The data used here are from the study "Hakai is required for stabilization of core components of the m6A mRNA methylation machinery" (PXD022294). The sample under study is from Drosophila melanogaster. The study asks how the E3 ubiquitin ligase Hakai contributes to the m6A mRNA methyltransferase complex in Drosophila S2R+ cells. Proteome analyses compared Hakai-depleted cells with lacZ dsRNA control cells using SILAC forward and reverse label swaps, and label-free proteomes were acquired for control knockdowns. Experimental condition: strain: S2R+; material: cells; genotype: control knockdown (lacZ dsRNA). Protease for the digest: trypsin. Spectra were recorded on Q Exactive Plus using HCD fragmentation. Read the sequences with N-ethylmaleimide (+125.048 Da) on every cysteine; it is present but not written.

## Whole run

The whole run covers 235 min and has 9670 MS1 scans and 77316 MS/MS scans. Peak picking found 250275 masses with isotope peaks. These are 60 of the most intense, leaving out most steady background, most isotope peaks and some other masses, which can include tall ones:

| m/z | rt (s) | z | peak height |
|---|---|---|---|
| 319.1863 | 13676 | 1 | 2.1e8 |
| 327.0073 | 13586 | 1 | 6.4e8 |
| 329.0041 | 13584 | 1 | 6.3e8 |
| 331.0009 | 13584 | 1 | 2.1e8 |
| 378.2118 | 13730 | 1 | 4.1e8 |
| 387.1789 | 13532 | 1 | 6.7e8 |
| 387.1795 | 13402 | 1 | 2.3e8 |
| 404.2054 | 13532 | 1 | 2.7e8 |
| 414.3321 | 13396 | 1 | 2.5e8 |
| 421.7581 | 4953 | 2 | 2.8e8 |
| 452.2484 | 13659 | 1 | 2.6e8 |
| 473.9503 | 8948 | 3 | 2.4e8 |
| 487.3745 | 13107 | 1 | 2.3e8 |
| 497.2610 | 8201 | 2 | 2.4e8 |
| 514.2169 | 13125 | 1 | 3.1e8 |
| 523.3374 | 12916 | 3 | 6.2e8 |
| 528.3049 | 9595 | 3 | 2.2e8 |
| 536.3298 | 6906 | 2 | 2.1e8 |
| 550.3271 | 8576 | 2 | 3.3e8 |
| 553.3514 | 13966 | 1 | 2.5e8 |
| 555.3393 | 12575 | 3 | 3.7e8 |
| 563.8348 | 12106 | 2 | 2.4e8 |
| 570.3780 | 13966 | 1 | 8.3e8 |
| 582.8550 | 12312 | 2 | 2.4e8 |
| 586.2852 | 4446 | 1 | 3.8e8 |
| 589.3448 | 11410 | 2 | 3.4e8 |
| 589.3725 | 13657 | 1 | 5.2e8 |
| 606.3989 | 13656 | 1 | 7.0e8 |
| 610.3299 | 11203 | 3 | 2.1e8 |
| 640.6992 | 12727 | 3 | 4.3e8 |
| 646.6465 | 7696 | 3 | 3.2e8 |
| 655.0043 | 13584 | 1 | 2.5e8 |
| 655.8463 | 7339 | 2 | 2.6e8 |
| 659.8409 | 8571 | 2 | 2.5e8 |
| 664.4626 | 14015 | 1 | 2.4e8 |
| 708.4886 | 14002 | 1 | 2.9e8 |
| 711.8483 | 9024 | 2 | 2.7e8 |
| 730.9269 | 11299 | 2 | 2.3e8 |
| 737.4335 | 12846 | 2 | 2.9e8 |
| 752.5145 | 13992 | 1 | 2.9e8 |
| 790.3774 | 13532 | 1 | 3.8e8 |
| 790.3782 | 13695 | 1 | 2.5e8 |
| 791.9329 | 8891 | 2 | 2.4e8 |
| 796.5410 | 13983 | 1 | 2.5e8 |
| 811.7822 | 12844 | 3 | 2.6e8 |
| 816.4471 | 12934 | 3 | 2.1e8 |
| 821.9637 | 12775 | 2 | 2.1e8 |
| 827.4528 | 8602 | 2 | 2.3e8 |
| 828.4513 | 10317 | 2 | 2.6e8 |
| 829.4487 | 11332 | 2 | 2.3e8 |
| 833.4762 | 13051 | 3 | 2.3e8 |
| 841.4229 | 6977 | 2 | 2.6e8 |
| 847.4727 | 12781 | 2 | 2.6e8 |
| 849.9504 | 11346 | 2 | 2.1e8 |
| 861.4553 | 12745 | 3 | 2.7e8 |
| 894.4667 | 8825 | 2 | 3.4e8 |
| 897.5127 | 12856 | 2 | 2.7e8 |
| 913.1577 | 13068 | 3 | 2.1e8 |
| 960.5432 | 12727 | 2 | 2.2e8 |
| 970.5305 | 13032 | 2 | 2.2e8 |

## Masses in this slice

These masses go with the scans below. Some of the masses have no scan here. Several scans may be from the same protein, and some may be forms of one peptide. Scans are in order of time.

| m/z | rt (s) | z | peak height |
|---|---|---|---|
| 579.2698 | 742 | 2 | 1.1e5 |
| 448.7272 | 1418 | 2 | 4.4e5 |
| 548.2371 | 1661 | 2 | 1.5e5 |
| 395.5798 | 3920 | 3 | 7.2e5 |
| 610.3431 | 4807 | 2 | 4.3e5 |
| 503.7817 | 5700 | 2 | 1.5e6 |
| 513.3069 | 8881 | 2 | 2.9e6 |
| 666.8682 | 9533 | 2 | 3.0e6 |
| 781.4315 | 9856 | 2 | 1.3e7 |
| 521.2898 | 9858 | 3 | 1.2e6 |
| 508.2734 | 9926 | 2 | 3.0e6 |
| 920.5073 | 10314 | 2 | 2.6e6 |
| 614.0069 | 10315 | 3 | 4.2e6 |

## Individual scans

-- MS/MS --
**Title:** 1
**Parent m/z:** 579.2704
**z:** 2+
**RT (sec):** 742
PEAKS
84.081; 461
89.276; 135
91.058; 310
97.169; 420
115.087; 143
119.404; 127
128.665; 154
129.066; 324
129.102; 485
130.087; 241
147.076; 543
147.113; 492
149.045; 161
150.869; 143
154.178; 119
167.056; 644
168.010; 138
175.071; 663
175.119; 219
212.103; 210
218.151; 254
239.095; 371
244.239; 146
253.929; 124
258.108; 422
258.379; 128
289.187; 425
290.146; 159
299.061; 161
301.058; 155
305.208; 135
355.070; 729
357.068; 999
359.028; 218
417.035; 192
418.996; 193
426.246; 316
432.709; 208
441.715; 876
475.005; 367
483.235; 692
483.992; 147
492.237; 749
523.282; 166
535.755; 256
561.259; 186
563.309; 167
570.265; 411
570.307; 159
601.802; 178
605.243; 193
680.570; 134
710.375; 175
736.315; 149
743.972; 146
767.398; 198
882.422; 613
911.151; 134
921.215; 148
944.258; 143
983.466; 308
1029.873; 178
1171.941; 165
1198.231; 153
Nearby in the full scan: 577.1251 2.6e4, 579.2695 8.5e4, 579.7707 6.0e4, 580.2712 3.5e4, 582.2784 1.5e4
Rank 1: SSTN[Deamidated]GFHHAAK [99%]
Peak labels: y1 = 147.113; y2 = 218.151; y3 = 289.187; y4 = 426.246; y5 = 563.309; y6 = 710.375; y7 = 767.398; y8 = 882.422; y8²⁺ = 441.715; y9 = 983.466; y9²⁺ = 492.237; y10²⁺ = 535.755; b2 = 175.071; y1-H2O = 129.102; y1-NH3 = 130.087; y9-H2O²⁺ = 483.235; b3-H2O = 258.108; a2 = 147.076; precursor-H2O²⁺ = 570.265; imm. K-NH3 = 84.081

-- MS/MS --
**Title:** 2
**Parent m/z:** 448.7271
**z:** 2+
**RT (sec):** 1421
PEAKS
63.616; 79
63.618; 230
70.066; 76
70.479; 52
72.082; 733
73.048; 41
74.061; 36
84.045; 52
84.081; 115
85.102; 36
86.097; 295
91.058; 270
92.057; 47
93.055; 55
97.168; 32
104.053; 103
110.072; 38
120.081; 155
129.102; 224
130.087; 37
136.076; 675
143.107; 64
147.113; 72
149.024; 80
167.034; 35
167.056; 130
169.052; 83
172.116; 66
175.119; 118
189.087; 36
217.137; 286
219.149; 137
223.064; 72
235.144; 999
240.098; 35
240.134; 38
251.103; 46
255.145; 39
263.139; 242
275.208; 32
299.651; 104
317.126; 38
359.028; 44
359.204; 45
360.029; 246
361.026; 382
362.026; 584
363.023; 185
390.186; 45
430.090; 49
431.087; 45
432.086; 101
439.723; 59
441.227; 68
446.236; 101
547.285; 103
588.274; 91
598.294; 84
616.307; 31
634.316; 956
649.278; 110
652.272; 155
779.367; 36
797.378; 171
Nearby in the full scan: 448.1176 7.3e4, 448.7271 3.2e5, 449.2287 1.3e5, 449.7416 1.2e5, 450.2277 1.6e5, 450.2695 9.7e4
Rank 1: VYSTSSPR [99%]
Peak labels: y1 = 175.119; y3 = 359.204; y4 = 446.236; y5 = 547.285; y6 = 634.316; y7 = 797.378; b2 = 263.139; y2-NH3 = 255.145; y6-H2O = 616.307; y7-H2O = 779.367; y7-H2O²⁺ = 390.186; a2 = 235.144; precursor-H2O²⁺ = 439.723; internal-ST = 189.087; internal-YS = 251.103; imm. P = 70.066; imm. V = 72.082; imm. T = 74.061; imm. Y = 136.076

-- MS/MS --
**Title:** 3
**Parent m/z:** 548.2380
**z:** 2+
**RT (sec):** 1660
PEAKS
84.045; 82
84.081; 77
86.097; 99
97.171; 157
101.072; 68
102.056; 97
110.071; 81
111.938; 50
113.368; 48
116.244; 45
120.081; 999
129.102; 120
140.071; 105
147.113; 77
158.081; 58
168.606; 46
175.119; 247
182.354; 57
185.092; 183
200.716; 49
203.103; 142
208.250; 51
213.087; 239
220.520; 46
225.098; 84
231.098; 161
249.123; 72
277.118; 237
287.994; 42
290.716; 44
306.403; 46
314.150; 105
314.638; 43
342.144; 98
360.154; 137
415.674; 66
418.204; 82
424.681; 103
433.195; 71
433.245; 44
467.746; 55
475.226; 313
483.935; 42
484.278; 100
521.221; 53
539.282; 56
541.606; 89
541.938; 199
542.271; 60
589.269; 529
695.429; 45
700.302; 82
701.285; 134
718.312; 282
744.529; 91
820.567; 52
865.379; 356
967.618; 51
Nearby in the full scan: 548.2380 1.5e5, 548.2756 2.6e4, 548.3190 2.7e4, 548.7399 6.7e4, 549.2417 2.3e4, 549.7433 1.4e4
Rank 1: ETFENGNER [99%]
Peak labels: y1 = 175.119; y3 = 418.204; y4 = 475.226; y5 = 589.269; y6 = 718.312; y7 = 865.379; y7²⁺ = 433.195; b2 = 231.098; y6-H2O = 700.302; y6-NH3 = 701.285; y7-NH3²⁺ = 424.681; b2-H2O = 213.087; b3-H2O = 360.154; a1 = 102.056; a2 = 203.103; internal-TF = 249.123; internal-FE = 277.118; imm. E-H2O = 84.045; imm. F = 120.081

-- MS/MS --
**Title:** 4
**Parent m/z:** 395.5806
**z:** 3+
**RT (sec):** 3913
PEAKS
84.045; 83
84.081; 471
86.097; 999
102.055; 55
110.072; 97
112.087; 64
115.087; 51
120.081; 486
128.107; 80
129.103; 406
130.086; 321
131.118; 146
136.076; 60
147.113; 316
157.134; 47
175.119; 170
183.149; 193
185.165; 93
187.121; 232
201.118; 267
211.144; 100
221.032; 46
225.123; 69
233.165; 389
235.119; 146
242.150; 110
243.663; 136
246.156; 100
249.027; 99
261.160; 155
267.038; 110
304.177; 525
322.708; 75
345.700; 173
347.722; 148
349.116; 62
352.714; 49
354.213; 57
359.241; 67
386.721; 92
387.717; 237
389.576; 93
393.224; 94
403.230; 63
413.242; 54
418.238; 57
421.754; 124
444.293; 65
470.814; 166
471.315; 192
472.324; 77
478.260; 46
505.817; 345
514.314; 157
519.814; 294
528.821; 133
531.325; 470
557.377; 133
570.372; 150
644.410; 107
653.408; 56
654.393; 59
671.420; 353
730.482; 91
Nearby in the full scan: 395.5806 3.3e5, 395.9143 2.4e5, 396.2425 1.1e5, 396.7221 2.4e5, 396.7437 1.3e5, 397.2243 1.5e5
Rank 1: RFPITARPVK [99%]
Peak labels: y1 = 147.113; y5 = 570.372; y6 = 671.420; b2 = 304.177; b3²⁺ = 201.118; b4 = 514.314; b7²⁺ = 421.754; b9²⁺ = 519.814; y1-H2O = 129.103; y1-NH3 = 130.086; y6-H2O = 653.408; y6-NH3 = 654.393; b7-NH3²⁺ = 413.242; precursor-H2O³⁺ = 389.576; internal-PI-CO = 183.149; internal-PI = 211.144; imm. K-NH3 = 84.081; imm. L/I = 86.097; imm. R-NH3 = 112.087; imm. F = 120.081

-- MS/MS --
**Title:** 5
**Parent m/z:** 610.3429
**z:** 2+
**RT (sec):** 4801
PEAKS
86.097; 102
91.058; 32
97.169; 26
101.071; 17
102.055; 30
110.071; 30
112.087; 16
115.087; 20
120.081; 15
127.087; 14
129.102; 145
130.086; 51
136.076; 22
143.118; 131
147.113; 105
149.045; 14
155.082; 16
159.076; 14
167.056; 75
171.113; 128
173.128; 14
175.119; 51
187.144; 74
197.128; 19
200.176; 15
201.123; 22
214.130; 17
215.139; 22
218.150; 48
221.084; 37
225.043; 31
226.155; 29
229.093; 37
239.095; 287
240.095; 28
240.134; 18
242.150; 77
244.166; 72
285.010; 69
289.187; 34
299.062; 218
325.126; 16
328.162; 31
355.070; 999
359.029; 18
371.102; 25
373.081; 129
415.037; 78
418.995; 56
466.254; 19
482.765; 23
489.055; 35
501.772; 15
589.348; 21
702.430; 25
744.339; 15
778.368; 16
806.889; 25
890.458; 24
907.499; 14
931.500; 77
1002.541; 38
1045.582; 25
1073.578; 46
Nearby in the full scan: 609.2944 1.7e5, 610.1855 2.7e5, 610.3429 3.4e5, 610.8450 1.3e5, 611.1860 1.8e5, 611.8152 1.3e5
Rank 1: GRVYLLNDAAK [99%]
Peak labels: y1 = 147.113; y2 = 218.150; y3 = 289.187; b2 = 214.130; b5 = 589.348; b6 = 702.430; b8 = 931.500; b8²⁺ = 466.254; b9 = 1002.541; b9²⁺ = 501.772; b10 = 1073.578; y1-H2O = 129.102; y1-NH3 = 130.086; y2-NH3 = 201.123; y8-NH3 = 890.458; a10 = 1045.582; imm. L/I = 86.097; imm. R-NH3 = 112.087; imm. Y = 136.076

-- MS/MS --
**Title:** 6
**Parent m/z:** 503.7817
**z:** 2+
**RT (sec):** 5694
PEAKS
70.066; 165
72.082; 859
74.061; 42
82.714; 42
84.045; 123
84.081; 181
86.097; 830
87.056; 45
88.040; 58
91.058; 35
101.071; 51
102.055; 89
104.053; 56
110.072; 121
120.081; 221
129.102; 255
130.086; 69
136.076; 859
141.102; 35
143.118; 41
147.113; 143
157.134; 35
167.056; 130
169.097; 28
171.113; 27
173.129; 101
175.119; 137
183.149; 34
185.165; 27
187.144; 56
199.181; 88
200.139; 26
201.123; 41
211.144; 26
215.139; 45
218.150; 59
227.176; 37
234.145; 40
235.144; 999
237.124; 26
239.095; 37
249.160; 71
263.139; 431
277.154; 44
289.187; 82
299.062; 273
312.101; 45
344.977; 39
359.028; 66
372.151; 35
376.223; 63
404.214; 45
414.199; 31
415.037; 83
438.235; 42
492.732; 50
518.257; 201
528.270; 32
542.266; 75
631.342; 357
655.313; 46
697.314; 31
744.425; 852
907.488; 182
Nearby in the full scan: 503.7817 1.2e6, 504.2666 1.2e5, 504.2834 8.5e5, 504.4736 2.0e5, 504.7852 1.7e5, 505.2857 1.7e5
Against scan 5, this peptide measures about 213.12 Da lighter. Shared peaks include scan 5's y1, y2 and y3. Moved by the same mass: scan 5's b5 to 376.223 (b3 here).
Rank 1: VYLLNDAAK [99%]
Peak labels: y1 = 147.113; y2 = 218.150; y3 = 289.187; y4 = 404.214; y5 = 518.257; y6 = 631.342; y7 = 744.425; y8 = 907.488; b2 = 263.139; b3 = 376.223; y1-H2O = 129.102; y1-NH3 = 130.086; y2-H2O = 200.139; y2-NH3 = 201.123; a2 = 235.144; internal-LL-CO = 199.181; internal-LL = 227.176; internal-YL-CO = 249.160; internal-YL = 277.154; internal-NDAA = 372.151; internal-LNDA = 414.199; imm. V = 72.082; imm. K-NH3 = 84.081; imm. L/I = 86.097; imm. N = 87.056; imm. D = 88.040; imm. Y = 136.076

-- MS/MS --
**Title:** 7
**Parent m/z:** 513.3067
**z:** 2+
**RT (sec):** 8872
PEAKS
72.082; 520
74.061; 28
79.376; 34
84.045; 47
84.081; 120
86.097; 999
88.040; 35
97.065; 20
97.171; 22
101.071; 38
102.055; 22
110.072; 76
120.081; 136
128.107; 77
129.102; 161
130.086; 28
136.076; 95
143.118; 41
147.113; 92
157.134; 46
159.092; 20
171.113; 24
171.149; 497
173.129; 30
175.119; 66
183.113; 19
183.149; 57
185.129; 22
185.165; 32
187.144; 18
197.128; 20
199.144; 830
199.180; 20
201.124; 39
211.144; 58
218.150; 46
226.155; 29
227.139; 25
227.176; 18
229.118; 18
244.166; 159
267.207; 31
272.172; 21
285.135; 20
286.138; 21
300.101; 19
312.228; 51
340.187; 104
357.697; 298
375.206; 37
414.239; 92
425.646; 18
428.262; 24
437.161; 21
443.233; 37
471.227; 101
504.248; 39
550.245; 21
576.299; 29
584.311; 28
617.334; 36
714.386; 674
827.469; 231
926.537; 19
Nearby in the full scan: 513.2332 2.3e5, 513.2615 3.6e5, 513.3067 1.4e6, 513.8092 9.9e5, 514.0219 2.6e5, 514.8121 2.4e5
Rank 1: VVIPLEMPK [99%]
Peak labels: y1 = 147.113; y2 = 244.166; y3 = 375.206; y4 = 504.248; y5 = 617.334; y6 = 714.386; y6²⁺ = 357.697; y7 = 827.469; y7²⁺ = 414.239; y8 = 926.537; b2 = 199.144; b3 = 312.228; y1-H2O = 129.102; y1-NH3 = 130.086; y2-H2O = 226.155; y2-NH3 = 227.139; a2 = 171.149; internal-IP-CO = 183.149; internal-IP = 211.144; internal-PLE = 340.187; internal-PLEM = 471.227; imm. V = 72.082; imm. E-H2O = 84.045; imm. K-NH3 = 84.081; imm. L/I = 86.097; imm. E = 102.055

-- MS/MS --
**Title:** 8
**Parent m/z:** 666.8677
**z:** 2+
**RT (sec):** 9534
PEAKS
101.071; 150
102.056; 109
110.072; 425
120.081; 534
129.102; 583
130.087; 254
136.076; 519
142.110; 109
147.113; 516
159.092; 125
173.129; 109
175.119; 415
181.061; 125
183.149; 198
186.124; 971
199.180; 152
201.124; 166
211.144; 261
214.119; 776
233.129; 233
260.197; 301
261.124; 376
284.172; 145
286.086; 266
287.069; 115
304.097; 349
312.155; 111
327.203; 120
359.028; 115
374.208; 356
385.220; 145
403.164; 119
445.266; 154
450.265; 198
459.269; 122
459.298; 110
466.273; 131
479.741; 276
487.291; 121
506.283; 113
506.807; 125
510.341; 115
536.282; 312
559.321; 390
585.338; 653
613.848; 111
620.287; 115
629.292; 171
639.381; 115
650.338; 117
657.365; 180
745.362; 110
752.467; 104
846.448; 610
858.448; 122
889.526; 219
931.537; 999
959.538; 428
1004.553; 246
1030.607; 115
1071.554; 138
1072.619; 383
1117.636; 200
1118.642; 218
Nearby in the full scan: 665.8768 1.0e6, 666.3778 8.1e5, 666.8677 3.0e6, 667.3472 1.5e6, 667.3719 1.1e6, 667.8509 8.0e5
Rank 1: YPLISNFLTHK [99%]
Peak labels: y1 = 147.113; y2 = 284.172; y3 = 385.220; y7 = 846.448; y8 = 959.538; y9 = 1072.619; y10²⁺ = 585.338; b2 = 261.124; b3 = 374.208; b4 = 487.291; y1-H2O = 129.102; y1-NH3 = 130.087; a2 = 233.129; a4 = 459.298; imm. H = 110.072; imm. F = 120.081; imm. Y = 136.076

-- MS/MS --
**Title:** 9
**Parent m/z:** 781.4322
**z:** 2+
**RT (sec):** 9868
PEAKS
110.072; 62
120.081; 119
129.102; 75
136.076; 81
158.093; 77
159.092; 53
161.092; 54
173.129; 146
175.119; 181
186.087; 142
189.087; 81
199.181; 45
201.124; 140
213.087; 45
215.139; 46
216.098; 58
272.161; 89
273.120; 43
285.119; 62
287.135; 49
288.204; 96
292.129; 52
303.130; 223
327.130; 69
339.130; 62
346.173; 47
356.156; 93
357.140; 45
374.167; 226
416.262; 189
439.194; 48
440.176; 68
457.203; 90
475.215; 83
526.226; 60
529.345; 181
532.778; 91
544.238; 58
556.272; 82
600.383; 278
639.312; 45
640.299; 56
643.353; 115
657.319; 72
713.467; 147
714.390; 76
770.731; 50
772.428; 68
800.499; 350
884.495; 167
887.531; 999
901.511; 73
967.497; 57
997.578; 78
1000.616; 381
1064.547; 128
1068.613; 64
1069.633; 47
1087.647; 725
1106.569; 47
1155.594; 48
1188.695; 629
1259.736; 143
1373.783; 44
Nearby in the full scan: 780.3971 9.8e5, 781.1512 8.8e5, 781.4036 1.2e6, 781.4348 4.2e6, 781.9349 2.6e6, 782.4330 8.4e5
Rank 1: TSNATSLSSLALQLR [99%]
Peak labels: y1 = 175.119; y2 = 288.204; y3 = 416.262; y4 = 529.345; y5 = 600.383; y6 = 713.467; y7 = 800.499; y8 = 887.531; y9 = 1000.616; y10 = 1087.647; y11 = 1188.695; y12 = 1259.736; y13 = 1373.783; b2 = 189.087; b3 = 303.130; b4 = 374.167; b5 = 475.215; y1-NH3 = 158.093; y10-H2O = 1069.633; b3-H2O = 285.119; b4-H2O = 356.156; b4-NH3 = 357.140; b5-H2O = 457.203; b6-H2O = 544.238; b7-H2O = 657.319; a2 = 161.092; a4 = 346.173; precursor-H2O²⁺ = 772.428; internal-SL-CO = 173.129; internal-NA = 186.087; internal-SL = 201.124; internal-SLA = 272.161; internal-SNA = 273.120; internal-NAT = 287.135

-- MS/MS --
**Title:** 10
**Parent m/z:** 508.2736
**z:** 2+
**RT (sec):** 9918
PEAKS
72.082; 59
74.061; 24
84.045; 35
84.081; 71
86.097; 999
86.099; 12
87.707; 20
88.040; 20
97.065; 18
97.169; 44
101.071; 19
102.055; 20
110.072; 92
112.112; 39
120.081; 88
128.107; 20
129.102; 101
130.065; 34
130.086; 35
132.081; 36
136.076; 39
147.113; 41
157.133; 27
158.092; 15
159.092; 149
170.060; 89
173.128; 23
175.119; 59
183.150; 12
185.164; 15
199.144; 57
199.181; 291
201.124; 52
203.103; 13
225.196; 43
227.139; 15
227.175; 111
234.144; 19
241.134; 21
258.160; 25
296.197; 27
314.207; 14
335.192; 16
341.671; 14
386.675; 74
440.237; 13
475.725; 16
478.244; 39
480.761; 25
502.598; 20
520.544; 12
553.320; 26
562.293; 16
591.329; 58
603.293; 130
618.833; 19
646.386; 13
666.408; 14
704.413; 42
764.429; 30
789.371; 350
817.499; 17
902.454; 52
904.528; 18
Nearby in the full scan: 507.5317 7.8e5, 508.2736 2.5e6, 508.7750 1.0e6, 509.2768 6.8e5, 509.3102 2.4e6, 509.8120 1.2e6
Rank 1: ILWSCLR [90%]
Peak labels: y1 = 175.119; y4 = 603.293; y5 = 789.371; y6 = 902.454; b2 = 227.175; y1-NH3 = 158.092; y5-NH3²⁺ = 386.675; a2 = 199.181; imm. L/I = 86.097; imm. W = 159.092

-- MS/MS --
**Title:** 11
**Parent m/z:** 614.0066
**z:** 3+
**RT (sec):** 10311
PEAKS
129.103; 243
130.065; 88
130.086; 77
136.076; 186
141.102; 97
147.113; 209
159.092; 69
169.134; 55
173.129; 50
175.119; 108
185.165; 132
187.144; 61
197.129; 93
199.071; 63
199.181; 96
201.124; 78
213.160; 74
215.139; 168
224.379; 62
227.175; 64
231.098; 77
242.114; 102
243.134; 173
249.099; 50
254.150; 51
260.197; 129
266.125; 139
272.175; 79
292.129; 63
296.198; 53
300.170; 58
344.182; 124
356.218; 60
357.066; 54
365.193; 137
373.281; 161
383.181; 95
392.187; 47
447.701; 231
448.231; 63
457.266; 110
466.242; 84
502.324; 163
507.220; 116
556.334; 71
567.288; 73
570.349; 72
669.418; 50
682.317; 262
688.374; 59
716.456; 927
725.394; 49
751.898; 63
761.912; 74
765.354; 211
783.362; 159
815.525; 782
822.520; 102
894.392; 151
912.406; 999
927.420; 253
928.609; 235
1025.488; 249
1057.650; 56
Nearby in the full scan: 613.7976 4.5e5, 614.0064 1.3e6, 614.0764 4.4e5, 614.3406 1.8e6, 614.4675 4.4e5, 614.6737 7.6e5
Rank 1: HQVTTDTEIVTLELLK [99%]
Peak labels: y1 = 147.113; y2 = 260.197; y3 = 373.281; y3²⁺ = 187.144; y4 = 502.324; y6 = 716.456; y7 = 815.525; y8 = 928.609; y9 = 1057.650; b2 = 266.125; b3 = 365.193; b4 = 466.242; b5 = 567.288; b6 = 682.317; b7 = 783.362; b7²⁺ = 392.187; b8 = 912.406; b9 = 1025.488; y1-H2O = 129.103; y1-NH3 = 130.086; b2-NH3 = 249.099; b4-H2O = 448.231; b7-H2O = 765.354; b7-H2O²⁺ = 383.181; b8-H2O = 894.392; b8-H2O²⁺ = 447.701; internal-VT-CO = 173.129; internal-IV-CO = 185.165; internal-TL-H2O = 197.129; internal-LL-CO = 199.181; internal-VT = 201.124; internal-IV = 213.160; internal-TL = 215.139; internal-LL = 227.175; internal-TE = 231.098; internal-EI = 243.134; internal-TEI = 344.182; internal-LEL = 356.218; internal-TLEL = 457.266

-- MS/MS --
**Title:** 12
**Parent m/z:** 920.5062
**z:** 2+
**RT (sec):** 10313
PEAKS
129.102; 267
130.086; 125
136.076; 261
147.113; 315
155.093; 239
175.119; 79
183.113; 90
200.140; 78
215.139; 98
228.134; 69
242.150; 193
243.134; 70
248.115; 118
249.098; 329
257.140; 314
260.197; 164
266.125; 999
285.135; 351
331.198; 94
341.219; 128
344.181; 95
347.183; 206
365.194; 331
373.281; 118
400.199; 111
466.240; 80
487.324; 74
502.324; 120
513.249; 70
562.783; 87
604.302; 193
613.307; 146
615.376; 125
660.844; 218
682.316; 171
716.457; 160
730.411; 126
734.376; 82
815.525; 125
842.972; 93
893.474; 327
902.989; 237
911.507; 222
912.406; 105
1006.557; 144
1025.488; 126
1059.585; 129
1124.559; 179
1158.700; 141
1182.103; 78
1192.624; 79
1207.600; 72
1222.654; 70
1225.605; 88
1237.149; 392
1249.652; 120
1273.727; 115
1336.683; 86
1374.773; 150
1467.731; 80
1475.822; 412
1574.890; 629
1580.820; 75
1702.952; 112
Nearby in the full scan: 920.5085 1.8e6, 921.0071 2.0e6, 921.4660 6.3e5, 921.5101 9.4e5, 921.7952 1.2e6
Same neutral mass as scan 11, in a different charge state and at about the same time. The peaks in common include that scan's b8, b9, y1, y2, y3, y4, y6 and y7.
Rank 1: HQVTTDTEIVTLELLK [99%]
Peak labels: y1 = 147.113; y2 = 260.197; y3 = 373.281; y4 = 502.324; y6 = 716.457; y7 = 815.525; y10 = 1158.700; y11 = 1273.727; y12 = 1374.773; y13 = 1475.822; y14 = 1574.890; y15 = 1702.952; b2 = 266.125; b3 = 365.194; b4 = 466.240; b6 = 682.316; b8 = 912.406; b9 = 1025.488; b9²⁺ = 513.249; b10 = 1124.559; b10²⁺ = 562.783; b11 = 1225.605; b11²⁺ = 613.307; b13 = 1467.731; b13²⁺ = 734.376; b14 = 1580.820; y1-H2O = 129.102; y1-NH3 = 130.086; y15-H2O²⁺ = 842.972; b2-H2O = 248.115; b2-NH3 = 249.098; b3-H2O = 347.183; b11-H2O = 1207.600; b11-H2O²⁺ = 604.302; b12-H2O²⁺ = 660.844; precursor-H2O²⁺ = 911.507; internal-QV-CO = 200.140; internal-TL = 215.139; internal-QV = 228.134; internal-EI = 243.134; internal-TEI = 344.181

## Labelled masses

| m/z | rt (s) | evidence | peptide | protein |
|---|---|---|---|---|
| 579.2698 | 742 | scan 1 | SSTN[Deamidated]GFHHAAK | E(bx) |
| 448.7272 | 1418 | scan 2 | VYSTSSPR | E(bx) |
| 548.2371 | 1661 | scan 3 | ETFENGNER | E(bx) |
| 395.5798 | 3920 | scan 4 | RFPITARPVK | E(bx) |
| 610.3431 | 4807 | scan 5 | GRVYLLNDAAK | E(bx) |
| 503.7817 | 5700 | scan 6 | VYLLNDAAK | E(bx) |
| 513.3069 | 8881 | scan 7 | VVIPLEMPK | E(bx) |
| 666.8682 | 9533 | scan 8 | YPLISNFLTHK | E(bx) |
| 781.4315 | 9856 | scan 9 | TSNATSLSSLALQLR | E(bx) |
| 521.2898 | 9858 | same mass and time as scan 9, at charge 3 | TSNATSLSSLALQLR | E(bx) |
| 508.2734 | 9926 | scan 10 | ILWSCLR | E(bx) |
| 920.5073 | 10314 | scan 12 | HQVTTDTEIVTLELLK | E(bx) |
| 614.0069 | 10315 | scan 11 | HQVTTDTEIVTLELLK | E(bx) |

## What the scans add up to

- Scans 1, 2, 3, 4, 5, 6, 7, 8, 9, 10, 11 and 12: 11 peptides of Nucleosome-remodeling factor subunit NURF301 (E(bx), Q9W0T1). These scans cover residues 1186-1195, 1205-1232, 1255-1265, 1288-1298, 1320-1341, 1356-1371 and 1389-1397 of its 2669 residues.